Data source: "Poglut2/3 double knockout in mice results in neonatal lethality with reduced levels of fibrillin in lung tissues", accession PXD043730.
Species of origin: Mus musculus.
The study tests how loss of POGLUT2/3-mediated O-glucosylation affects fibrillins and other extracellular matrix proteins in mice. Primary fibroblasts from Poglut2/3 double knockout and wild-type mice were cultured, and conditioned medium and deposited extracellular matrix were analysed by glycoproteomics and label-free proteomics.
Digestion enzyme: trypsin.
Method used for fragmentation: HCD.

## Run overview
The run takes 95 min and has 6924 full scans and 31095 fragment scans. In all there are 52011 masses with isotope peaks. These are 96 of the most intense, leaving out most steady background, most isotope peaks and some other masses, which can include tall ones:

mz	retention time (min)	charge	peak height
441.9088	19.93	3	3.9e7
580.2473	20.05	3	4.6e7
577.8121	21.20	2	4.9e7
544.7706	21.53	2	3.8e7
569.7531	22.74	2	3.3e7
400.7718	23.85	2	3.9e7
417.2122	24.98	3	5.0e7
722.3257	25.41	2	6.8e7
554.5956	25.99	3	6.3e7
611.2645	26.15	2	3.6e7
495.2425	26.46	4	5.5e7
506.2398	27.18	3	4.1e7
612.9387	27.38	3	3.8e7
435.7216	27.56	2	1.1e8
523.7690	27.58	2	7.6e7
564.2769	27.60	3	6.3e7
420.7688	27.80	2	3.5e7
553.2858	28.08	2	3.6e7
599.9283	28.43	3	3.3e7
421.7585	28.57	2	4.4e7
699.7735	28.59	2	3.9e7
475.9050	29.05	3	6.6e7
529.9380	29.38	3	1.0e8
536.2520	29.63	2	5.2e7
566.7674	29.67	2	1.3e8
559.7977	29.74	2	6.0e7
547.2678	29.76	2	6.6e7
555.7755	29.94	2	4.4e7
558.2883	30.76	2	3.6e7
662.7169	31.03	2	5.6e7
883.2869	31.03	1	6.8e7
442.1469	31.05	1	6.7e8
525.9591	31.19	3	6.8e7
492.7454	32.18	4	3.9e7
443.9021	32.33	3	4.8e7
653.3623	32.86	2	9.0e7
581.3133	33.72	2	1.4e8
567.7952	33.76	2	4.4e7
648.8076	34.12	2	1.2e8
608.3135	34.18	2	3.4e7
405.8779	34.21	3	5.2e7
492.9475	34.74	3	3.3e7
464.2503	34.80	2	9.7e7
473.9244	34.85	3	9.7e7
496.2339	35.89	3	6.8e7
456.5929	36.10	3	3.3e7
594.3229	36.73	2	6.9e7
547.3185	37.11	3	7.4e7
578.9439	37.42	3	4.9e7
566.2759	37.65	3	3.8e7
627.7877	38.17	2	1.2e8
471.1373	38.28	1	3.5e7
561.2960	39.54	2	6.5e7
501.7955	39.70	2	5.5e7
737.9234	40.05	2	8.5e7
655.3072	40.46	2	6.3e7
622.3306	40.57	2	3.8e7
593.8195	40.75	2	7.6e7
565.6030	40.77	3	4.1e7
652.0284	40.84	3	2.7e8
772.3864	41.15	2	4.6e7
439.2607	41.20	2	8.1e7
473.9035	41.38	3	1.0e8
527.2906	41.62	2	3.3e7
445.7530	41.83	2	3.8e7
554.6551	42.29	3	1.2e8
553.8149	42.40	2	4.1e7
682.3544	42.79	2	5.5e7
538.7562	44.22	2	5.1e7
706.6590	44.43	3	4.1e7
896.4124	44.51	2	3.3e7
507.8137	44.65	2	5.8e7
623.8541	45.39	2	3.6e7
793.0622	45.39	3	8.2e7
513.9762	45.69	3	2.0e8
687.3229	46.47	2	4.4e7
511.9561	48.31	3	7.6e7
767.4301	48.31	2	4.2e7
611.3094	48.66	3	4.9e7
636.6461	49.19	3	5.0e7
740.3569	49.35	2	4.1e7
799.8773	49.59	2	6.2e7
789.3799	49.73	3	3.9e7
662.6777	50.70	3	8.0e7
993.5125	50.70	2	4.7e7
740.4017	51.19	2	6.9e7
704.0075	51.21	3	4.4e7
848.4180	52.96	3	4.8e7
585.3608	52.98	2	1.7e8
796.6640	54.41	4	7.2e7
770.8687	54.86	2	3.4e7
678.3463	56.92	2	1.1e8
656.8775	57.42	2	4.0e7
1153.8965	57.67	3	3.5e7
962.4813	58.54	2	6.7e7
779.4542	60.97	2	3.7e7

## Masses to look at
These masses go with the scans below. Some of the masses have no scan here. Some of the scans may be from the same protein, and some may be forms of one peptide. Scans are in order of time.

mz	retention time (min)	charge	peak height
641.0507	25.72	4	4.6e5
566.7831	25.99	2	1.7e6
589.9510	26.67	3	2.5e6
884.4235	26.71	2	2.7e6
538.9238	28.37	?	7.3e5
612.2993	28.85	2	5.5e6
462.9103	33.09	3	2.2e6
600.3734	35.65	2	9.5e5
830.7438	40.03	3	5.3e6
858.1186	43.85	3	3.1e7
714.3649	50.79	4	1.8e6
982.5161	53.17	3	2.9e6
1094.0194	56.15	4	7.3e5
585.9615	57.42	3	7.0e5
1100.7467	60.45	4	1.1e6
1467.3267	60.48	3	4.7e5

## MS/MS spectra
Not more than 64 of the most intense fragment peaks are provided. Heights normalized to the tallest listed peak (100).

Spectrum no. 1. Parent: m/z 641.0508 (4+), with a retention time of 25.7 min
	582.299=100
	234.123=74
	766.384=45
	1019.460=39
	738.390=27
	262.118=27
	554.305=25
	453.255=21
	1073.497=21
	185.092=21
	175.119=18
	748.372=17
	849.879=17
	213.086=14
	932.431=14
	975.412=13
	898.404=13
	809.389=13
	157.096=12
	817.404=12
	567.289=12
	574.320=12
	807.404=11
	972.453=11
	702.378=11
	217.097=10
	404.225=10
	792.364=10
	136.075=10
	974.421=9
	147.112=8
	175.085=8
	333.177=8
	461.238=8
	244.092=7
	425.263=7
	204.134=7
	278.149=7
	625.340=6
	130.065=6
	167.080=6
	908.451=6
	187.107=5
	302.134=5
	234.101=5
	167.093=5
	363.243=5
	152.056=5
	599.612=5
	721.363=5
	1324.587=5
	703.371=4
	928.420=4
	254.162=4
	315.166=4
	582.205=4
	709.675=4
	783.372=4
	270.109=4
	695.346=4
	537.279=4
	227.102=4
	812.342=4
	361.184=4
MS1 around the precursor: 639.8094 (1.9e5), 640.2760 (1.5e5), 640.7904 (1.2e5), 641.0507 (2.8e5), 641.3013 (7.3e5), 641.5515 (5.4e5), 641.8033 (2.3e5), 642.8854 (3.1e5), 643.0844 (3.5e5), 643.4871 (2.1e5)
Proposed peptides:
1. RPGAAEPSPDGTTGH(cam)TYNQYTQR, probability 0.65
2. RPGAAEPSPD(cam)GTTGHTYNQYTQR, probability 0.05
Protein: Fibronectin (Fn1, P11276), if the peptide is right
What each peak is, taking the likeliest candidate: y1 = 175.119, y3 = 404.225, y4 = 567.289, y5 = 695.346, y6 = 809.389, y7 = 972.453, y8 = 1073.497, y13(2+) = 792.364, y14(2+) = 849.879, y15(2+) = 898.404, b2 = 254.162, b5 = 453.255, b6 = 582.299, b8 = 766.384, b8-H2O = 748.372, a5 = 425.263, a6 = 554.305, a8 = 738.390, int(PS-CO) = 157.096, int(PS-H2O) = 167.080, int(PS) = 185.092, int(PD) = 213.086, int(EP) = 227.102, int(PDG) = 270.109, imm Y = 136.075

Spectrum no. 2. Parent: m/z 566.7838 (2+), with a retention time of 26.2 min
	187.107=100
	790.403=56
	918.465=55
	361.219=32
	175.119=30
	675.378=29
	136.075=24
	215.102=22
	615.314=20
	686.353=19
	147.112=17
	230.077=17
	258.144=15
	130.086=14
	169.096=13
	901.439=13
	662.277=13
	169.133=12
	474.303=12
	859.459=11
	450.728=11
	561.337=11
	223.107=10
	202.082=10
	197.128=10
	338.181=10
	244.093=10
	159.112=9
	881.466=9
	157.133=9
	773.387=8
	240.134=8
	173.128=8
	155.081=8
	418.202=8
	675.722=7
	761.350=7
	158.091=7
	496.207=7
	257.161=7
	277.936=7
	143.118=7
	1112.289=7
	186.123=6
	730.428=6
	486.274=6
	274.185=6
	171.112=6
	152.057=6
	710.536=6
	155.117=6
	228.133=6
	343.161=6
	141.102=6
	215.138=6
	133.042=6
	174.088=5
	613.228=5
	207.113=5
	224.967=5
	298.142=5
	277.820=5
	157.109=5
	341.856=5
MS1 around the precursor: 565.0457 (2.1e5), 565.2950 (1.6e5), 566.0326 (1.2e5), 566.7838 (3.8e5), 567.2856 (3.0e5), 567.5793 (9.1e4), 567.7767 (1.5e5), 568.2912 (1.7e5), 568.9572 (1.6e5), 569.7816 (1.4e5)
Proposed peptides:
1. DVQDNSISVR, probability 0.99
Protein: Fibronectin (Fn1, P11276)
What each peak is: y1 = 175.119, y2 = 274.185, y3 = 361.219, y4 = 474.303, y5 = 561.337, y6 = 675.378, y7 = 790.403, y8 = 918.465, b2 = 215.102, b3 = 343.161, y1-H2O = 157.109, y1-NH3 = 158.091, y2-NH3 = 257.161, y7-NH3 = 773.387, y8-NH3 = 901.439, y8-H2O(2+) = 450.728, a2 = 187.107, int(NS-CO) = 174.088, int(NS) = 202.082, int(VQ) = 228.133, int(DN) = 230.077, int(QD) = 244.093

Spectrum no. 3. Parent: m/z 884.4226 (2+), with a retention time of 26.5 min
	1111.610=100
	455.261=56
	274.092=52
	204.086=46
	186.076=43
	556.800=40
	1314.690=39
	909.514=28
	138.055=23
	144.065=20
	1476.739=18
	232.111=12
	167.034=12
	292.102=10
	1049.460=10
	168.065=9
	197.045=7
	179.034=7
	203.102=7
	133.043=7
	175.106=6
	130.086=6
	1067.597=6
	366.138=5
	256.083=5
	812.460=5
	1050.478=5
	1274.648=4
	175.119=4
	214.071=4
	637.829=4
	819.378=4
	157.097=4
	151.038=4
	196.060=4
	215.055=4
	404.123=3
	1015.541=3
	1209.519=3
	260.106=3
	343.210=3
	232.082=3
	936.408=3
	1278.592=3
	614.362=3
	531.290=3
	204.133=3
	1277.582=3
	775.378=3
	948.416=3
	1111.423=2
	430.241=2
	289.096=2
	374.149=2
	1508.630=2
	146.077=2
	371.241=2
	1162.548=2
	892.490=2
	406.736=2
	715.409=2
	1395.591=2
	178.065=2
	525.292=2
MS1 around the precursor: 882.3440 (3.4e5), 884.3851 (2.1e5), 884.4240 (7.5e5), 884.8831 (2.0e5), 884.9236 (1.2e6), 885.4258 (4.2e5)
Proposed peptides:
1. TTPPTAATPVR with O-linked sugar of composition HexNAc1Hex1NeuAc1 (+656.228 Da) (unlocalised), probability 0.90
Protein: Fibronectin (Fn1, P11276)
What each peak is: y1 = 175.119, y3 = 371.241, y6 = 614.362, y7 = 715.409, y8 = 812.460, y8(2+) = 406.736, y9 = 909.514, y9(2+) = 455.261, b2 = 203.102, y9-NH3 = 892.490, a2 = 175.106, ox HexNAc fragment = 138.055, ox HexNAc fragment = 144.065, ox HexNAc-2H2O = 168.065, ox HexNAc-H2O = 186.076, ox HexNAc = 204.086, ox NeuAc-H2O = 274.092, ox NeuAc = 292.102, ox HexHexNAc = 366.138, Y0 = 1111.610, Y1 = 1314.690

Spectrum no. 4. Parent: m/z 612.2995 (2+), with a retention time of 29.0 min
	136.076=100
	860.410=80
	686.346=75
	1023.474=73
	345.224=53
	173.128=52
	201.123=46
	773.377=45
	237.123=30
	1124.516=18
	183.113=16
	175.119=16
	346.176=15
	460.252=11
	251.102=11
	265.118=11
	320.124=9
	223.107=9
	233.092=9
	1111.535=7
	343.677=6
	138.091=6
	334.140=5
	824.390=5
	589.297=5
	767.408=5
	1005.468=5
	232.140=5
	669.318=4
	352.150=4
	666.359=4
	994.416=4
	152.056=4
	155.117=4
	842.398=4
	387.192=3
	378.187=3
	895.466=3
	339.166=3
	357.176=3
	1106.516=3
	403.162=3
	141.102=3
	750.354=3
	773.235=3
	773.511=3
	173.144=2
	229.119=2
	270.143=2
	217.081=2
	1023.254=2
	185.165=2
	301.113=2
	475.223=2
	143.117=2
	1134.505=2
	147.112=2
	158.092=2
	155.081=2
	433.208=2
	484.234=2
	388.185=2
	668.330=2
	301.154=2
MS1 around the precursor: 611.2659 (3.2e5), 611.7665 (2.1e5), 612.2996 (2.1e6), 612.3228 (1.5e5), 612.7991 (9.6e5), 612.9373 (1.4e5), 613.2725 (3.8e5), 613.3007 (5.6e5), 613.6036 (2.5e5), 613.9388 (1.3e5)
Proposed peptides:
1. VTYSSPEDGIR, probability 0.99
Protein: Fibronectin (Fn1, P11276)
What each peak is: y1 = 175.119, y3 = 345.224, y4 = 460.252, y5 = 589.297, y6 = 686.346, y6(2+) = 343.677, y7 = 773.377, y7(2+) = 387.192, y8 = 860.410, y9 = 1023.474, y10 = 1124.516, b2 = 201.123, y1-NH3 = 158.092, y6-H2O = 668.330, y6-NH3 = 669.318, y7-H2O(2+) = 378.187, y8-H2O = 842.398, y9-H2O = 1005.468, y10-H2O = 1106.516, b2-H2O = 183.113, b3-H2O = 346.176, b4-H2O = 433.208, a2 = 173.128, int(YS-CO) = 223.107, int(YS-H2O) = 233.092, int(TY-CO) = 237.123, int(YS) = 251.102, int(TY) = 265.118, int(TYS-H2O) = 334.140, int(TYS) = 352.150, imm Y = 136.076

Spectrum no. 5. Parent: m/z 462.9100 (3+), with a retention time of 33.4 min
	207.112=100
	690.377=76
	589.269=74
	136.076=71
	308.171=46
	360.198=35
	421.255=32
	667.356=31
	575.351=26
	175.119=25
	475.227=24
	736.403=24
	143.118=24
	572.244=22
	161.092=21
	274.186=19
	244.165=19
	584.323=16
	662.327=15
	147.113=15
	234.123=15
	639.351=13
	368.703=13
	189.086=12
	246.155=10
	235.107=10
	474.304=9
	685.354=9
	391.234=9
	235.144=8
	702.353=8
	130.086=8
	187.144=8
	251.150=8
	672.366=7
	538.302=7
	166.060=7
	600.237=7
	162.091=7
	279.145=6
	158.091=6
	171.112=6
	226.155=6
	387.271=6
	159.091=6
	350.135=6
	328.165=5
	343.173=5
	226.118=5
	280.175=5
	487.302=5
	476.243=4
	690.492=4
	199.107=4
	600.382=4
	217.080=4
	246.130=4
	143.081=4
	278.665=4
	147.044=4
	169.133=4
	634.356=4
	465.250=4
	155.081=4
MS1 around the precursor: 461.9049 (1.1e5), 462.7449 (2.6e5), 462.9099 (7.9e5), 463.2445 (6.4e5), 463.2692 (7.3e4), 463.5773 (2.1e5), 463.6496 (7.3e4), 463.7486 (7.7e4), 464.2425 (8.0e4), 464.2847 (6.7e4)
Proposed peptides:
1. (cam)-IHLYTLNDNAR, probability 0.70
2. IH(cam)LYTLNDNAR, probability 0.15
Protein: Fibronectin (Fn1, P11276)
What each peak is, taking the likeliest candidate: y1 = 175.119, y2 = 246.155, y3 = 360.198, y4 = 475.227, y5 = 589.269, y6 = 702.353, b1 = 171.112, b2 = 308.171, b3 = 421.255, b4 = 584.323, y1-NH3 = 158.091, y3-NH3 = 343.173, y5-NH3 = 572.244, b5-H2O = 667.356, a1 = 143.118, a2 = 280.175, int(HL) = 251.150, imm Y = 136.076

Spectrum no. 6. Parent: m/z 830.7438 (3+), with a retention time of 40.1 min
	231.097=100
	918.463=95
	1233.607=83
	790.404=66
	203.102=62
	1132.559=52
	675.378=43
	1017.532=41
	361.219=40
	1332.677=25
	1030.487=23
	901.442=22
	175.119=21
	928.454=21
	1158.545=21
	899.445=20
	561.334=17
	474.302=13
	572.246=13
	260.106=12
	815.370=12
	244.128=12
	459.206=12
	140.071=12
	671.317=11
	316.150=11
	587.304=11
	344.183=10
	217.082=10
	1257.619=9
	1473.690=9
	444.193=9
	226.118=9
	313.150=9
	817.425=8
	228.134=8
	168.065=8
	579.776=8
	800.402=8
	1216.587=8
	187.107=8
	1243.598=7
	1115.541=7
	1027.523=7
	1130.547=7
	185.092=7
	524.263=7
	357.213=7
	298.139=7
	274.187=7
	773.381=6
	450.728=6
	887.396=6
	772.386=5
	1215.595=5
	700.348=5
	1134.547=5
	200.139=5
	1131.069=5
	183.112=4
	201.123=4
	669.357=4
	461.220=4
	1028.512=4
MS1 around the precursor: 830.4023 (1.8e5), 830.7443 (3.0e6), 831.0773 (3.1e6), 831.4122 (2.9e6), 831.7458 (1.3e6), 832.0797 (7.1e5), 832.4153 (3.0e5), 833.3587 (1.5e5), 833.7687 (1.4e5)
Against scan 2, the neutral mass is about 1357.66 Da heavier. Shared peaks include that scan's y1, y2, y3, y4, y5, y6, y7 and y8.
Proposed peptides:
1. TEIDKPSQMQVTDVQDNSISVR, probability 0.99
Protein: Fibronectin (Fn1, P11276)
What each peak is: y1 = 175.119, y2 = 274.187, y3 = 361.219, y4 = 474.302, y5 = 561.334, y6 = 675.378, y7 = 790.404, y8 = 918.463, y9 = 1017.532, y10 = 1132.559, y11 = 1233.607, y12 = 1332.677, b2 = 231.097, b3 = 344.183, b4 = 459.206, b5 = 587.304, b8 = 899.445, b9 = 1030.487, b10 = 1158.545, b10(2+) = 579.776, b11 = 1257.619, b13 = 1473.690, y7-NH3 = 773.381, y8-NH3 = 901.442, y8-H2O(2+) = 450.728, y10-NH3 = 1115.541, y11-H2O = 1215.595, y11-NH3 = 1216.587, b12-NH3(2+) = 671.317, a2 = 203.102, a10 = 1130.547, int(VT-H2O) = 183.112, int(PS) = 185.092, int(SV) = 187.107, int(QV-CO) = 200.139, int(VT) = 201.123, int(TD) = 217.082, int(QV) = 228.134, int(DK) = 244.128, int(QM) = 260.106, int(VTD-H2O) = 298.139, int(PSQ) = 313.150, int(VTD) = 316.150, int(IDK) = 357.213, int(PSQM) = 444.193, int(PSQMQ) = 572.246

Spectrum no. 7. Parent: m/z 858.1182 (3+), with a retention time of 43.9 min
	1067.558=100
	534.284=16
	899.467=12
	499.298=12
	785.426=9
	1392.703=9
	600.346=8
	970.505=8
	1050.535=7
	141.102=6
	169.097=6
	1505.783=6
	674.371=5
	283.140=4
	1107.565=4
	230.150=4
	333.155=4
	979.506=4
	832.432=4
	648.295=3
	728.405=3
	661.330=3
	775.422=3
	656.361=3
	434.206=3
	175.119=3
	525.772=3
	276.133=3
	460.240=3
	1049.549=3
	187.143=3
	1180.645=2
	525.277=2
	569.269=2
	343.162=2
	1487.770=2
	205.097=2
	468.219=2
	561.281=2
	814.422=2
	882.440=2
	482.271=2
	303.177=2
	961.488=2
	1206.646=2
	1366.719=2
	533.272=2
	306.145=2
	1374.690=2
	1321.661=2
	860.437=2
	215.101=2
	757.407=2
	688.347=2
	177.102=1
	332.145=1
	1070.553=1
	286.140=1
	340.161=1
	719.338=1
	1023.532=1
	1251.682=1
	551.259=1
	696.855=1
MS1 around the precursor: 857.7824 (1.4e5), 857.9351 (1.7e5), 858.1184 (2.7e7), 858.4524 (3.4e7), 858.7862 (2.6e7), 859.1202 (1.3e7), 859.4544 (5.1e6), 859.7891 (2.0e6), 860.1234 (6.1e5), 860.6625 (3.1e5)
Proposed peptides:
1. TKTETITGFQVDAIPANGQTPVQR, probability 0.99
Protein: Fibronectin (Fn1, P11276)
What each peak is: y1 = 175.119, y2 = 303.177, y4 = 499.298, y5 = 600.346, y6 = 728.405, y7 = 785.426, y8 = 899.467, y9 = 970.505, y10 = 1067.558, y10(2+) = 534.284, y11 = 1180.645, y12 = 1251.682, y13 = 1366.719, b2 = 230.150, b4 = 460.240, b5 = 561.281, b6 = 674.371, b7 = 775.422, b8 = 832.432, b9 = 979.506, b10 = 1107.565, b11 = 1206.646, b12 = 1321.661, b12(2+) = 661.330, b13 = 1392.703, b13(2+) = 696.855, b14 = 1505.783, y4-NH3 = 482.271, y8-NH3 = 882.440, y10-H2O = 1049.549, y10-NH3 = 1050.535, y10-H2O(2+) = 525.277, y10-NH3(2+) = 525.772, b6-H2O = 656.361, b7-H2O = 757.407, b8-H2O = 814.422, b9-H2O = 961.488, b13-H2O = 1374.690, b13-NH3(2+) = 688.347, b14-H2O = 1487.770, int(PA-CO) = 141.102, int(PA) = 169.097, int(GF-CO) = 177.102, int(GF) = 205.097, int(VD) = 215.101, int(FQ) = 276.133, int(PAN) = 283.140, int(VDA) = 286.140, int(TGF) = 306.145, int(TET) = 332.145, int(GFQ) = 333.155, int(PANG) = 340.161, int(QVD) = 343.162, int(TGFQ) = 434.206, int(PANGQ) = 468.219, int(PANGQT) = 569.269

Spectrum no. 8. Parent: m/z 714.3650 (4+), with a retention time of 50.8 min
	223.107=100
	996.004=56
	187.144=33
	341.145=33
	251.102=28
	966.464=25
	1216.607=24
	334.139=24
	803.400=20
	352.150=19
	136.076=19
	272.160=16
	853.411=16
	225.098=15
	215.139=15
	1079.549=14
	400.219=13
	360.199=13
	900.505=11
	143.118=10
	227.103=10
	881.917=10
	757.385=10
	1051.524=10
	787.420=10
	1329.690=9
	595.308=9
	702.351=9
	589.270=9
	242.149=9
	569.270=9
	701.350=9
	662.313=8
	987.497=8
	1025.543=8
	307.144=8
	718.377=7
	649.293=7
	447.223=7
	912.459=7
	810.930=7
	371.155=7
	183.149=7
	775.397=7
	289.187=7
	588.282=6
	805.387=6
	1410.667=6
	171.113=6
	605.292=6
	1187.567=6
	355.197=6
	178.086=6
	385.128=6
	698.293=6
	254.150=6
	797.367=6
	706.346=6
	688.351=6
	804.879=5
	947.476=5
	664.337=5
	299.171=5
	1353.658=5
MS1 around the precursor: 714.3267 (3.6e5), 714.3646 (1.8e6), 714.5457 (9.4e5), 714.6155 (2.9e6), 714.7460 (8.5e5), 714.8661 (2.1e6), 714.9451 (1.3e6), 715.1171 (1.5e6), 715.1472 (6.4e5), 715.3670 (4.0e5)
Proposed peptides:
1. SYTITGLQPGTDYKIHLYTLNDNAR, probability 0.99
Protein: Fibronectin (Fn1, P11276)
What each peak is: y3 = 360.199, y5 = 589.270, y6 = 702.351, y7 = 803.400, y8 = 966.464, y9 = 1079.549, y10 = 1216.607, y11 = 1329.690, y13(2+) = 810.930, y16(2+) = 947.476, y17(2+) = 996.004, y17(3+) = 664.337, b2 = 251.102, b3 = 352.150, y17-NH3(2+) = 987.497, y18-NH3(2+) = 1051.524, b3-H2O = 334.139, b4-H2O = 447.223, b6-H2O = 605.292, a2 = 223.107, int(GL-CO) = 143.118, int(GL) = 171.113, int(TI-CO) = 187.144, int(TI) = 215.139, int(LQ) = 242.149, int(ITG-H2O) = 254.150, int(ITG) = 272.160, int(GLQ) = 299.171, int(PGTD) = 371.155, int(TGLQ) = 400.219, int(PGTDYK) = 662.313, imm Y = 136.076

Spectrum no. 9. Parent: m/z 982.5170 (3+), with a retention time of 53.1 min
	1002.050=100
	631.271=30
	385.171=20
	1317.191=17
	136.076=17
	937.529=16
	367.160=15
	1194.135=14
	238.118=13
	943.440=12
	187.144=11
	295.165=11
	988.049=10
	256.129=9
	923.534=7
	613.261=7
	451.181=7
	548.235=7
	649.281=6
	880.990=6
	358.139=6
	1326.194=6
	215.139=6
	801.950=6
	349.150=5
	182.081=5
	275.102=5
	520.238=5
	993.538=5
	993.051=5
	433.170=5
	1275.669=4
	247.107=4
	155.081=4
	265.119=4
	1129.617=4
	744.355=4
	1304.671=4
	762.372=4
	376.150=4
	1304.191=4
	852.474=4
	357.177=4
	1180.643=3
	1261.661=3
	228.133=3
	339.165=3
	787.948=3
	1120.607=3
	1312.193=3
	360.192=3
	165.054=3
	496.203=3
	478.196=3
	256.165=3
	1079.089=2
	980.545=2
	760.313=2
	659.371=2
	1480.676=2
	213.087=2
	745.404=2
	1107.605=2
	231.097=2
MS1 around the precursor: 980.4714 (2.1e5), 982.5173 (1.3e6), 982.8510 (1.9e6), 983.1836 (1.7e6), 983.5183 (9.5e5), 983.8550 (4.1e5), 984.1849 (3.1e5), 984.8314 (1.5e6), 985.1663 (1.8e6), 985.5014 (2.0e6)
Proposed peptides:
1. EVVPRPRPGVTEATITGLEPGTEYTIY, probability 0.99
Protein: Fibronectin (Fn1, P11276)
What each peak is: y1 = 182.081, y2 = 295.165, y8 = 943.440, b12(2+) = 659.371, b14(2+) = 745.404, b15(2+) = 801.950, b16(2+) = 852.474, b17(2+) = 880.990, b18(2+) = 937.529, b19(2+) = 1002.050, b21(2+) = 1079.089, b22(2+) = 1129.617, b23(2+) = 1194.135, b24(2+) = 1275.669, b25(2+) = 1326.194, b19-H2O(2+) = 993.051, b19-NH3(2+) = 993.538, b22-H2O(2+) = 1120.607, b25-H2O(2+) = 1317.191, int(PG) = 155.081, int(TI-CO) = 187.144, int(TE-H2O) = 213.087, int(TI) = 215.139, int(TE) = 231.097, int(PGT-H2O) = 238.118, int(YT-H2O) = 247.107, int(PGT) = 256.129, int(YT) = 265.119, int(EPGT) = 385.171, int(GTEY) = 451.181, int(PGTEY) = 548.235, int(PGTEYT) = 649.281, imm Y = 136.076

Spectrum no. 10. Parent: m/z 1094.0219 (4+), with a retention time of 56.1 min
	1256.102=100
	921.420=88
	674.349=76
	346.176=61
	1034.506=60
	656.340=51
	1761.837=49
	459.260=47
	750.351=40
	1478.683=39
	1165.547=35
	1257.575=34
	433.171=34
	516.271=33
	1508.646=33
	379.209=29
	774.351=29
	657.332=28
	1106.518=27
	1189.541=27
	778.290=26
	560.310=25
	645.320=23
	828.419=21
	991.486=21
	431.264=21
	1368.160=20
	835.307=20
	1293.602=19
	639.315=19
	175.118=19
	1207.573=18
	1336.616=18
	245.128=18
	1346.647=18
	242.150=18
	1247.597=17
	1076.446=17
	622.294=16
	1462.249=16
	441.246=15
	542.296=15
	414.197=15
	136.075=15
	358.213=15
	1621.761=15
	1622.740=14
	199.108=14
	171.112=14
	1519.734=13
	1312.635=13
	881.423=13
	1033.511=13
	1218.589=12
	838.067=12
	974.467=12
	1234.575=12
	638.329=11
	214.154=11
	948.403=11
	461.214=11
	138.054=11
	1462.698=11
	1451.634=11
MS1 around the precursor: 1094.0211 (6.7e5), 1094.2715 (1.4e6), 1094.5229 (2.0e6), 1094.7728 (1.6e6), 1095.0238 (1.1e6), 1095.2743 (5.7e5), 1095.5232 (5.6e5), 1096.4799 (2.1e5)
Proposed peptides:
1. TPFITNPGYDTEN(deam)GIQLPGTTHQQPSVGQQMIFEEHGFR, probability 0.70
2. PTFITNPGYDTEN(deam)GIQLPGTTHQQPSVGQQMIFEEHGFR, probability 0.20
Protein: Fibronectin (Fn1, P11276), if the peptide is right
What each peak is, taking the likeliest candidate: y1 = 175.118, y3 = 379.209, y4 = 516.271, y6 = 774.351, y7 = 921.420, y7(2+) = 461.214, y8 = 1034.506, y9 = 1165.547, y10 = 1293.602, y12 = 1478.683, y15 = 1761.837, y15(2+) = 881.423, y22(2+) = 1256.102, y23(2+) = 1312.635, b2 = 199.108, b3 = 346.176, b4 = 459.260, b5 = 560.310, b6 = 674.349, b8 = 828.419, b9 = 991.486, b10 = 1106.518, b11 = 1207.573, b12 = 1336.616, b13 = 1451.634, b14 = 1508.646, y24-NH3(2+) = 1368.160, b4-H2O = 441.246, b5-H2O = 542.296, b6-H2O = 656.340, b6-NH3 = 657.332, b9-NH3 = 974.467, b11-H2O = 1189.541, a2 = 171.112, a4 = 431.264, int(IQ-CO) = 214.154, int(IQ) = 242.150, int(PF) = 245.128, int(PFI) = 358.213, int(N(deam)GIQ) = 414.197, int(PGYD) = 433.171, int(PGTTHQ) = 622.294, imm Y = 136.075

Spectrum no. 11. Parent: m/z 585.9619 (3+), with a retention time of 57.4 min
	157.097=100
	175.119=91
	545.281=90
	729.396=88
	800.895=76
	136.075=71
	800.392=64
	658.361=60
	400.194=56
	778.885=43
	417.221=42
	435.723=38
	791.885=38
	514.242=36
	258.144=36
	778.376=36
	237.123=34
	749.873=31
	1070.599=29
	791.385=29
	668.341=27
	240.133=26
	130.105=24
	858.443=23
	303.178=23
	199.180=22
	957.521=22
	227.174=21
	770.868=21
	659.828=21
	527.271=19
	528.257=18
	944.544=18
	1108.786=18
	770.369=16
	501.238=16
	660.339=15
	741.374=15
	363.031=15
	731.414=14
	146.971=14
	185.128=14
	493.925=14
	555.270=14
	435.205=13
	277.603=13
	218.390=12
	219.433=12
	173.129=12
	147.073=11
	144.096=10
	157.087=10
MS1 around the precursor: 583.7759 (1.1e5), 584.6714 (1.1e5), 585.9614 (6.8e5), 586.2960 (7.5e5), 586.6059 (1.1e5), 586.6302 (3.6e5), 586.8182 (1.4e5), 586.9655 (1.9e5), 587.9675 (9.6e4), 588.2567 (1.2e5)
Proposed peptides: no confident match

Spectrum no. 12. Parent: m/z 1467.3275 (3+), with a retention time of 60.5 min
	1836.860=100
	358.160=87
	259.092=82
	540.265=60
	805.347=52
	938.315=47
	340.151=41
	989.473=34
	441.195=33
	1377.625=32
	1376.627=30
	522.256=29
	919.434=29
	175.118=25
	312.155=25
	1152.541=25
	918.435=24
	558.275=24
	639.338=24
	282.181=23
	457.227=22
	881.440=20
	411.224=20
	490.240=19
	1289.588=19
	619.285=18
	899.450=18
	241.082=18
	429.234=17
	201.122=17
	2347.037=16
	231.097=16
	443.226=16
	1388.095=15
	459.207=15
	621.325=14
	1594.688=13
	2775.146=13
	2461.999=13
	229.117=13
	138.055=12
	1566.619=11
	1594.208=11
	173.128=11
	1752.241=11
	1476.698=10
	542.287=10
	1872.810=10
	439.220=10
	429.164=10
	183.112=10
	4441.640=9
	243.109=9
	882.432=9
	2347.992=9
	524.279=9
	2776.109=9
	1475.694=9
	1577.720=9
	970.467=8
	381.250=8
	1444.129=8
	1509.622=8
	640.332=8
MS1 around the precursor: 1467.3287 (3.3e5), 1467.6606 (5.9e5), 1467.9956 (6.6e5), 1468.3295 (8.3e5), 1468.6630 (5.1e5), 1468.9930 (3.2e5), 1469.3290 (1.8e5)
Proposed peptides:
1. EEVVTVGNAVSEGLNQPTDDSC(cam)FDPYTVSHYAIGEEWER, probability 0.90
Protein: Fibronectin (Fn1, P11276)
What each peak is: y1 = 175.118, y3 = 490.240, y4 = 619.285, y6 = 805.347, y7 = 918.435, y8 = 989.473, y9 = 1152.541, y10 = 1289.588, y11 = 1376.627, y12 = 1475.694, y15 = 1836.860, b2 = 259.092, b3 = 358.160, b4 = 457.227, b5 = 558.275, b9 = 899.450, b2-H2O = 241.082, b3-H2O = 340.151, b4-H2O = 439.220, b5-H2O = 540.265, b6-H2O = 639.338, b9-H2O = 881.440, b9-NH3 = 882.432, a2 = 231.097, a4 = 429.234, int(VT-CO) = 173.128, int(VT-H2O) = 183.112, int(VT) = 201.122, int(EV) = 229.117, int(NQ) = 243.109, int(PTDD) = 429.164, y11 isotope = 1377.625, y12 isotope = 1476.698

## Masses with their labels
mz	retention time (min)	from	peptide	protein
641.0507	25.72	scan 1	RPGAAEPSPDGTTGH(cam)TYNQYTQR (uncertain)	Fn1, if the peptide is right
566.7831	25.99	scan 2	DVQDNSISVR	Fn1
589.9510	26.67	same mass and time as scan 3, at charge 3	TTPPTAATPVR + O-linked sugar of composition HexNAc1Hex1NeuAc1 (+656.228 Da) (site open)	Fn1
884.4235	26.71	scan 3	TTPPTAATPVR plus O-linked sugar of composition HexNAc1Hex1NeuAc1 (+656.228 Da), site not determined	Fn1
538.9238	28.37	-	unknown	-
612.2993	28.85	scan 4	VTYSSPEDGIR	Fn1
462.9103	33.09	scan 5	(cam)-IHLYTLNDNAR (site uncertain)	Fn1
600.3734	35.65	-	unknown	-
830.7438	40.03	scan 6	TEIDKPSQMQVTDVQDNSISVR	Fn1
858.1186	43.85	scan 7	TKTETITGFQVDAIPANGQTPVQR	Fn1
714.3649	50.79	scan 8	SYTITGLQPGTDYKIHLYTLNDNAR	Fn1
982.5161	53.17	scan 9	EVVPRPRPGVTEATITGLEPGTEYTIY	Fn1
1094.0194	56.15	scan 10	TPFITNPGYDTEN(deam)GIQLPGTTHQQPSVGQQMIFEEHGFR (uncertain)	Fn1, if the peptide is right
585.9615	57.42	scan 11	unknown	-
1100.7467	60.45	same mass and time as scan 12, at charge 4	EEVVTVGNAVSEGLNQPTDDSC(cam)FDPYTVSHYAIGEEWER	Fn1
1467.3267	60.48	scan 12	EEVVTVGNAVSEGLNQPTDDSC(cam)FDPYTVSHYAIGEEWER	Fn1

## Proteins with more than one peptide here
- Scans 2, 3, 4, 5, 6, 7, 8, 9 and 12: 9 peptides of Fibronectin (Fn1, P11276). These scans cover residues 1630-1651, 1754-1764, 1926-1949, 1957-1981, 2036-2062, 2150-2160 and 2275-2313 of its 2477 residues. Scans 1 and 10 may belong here too.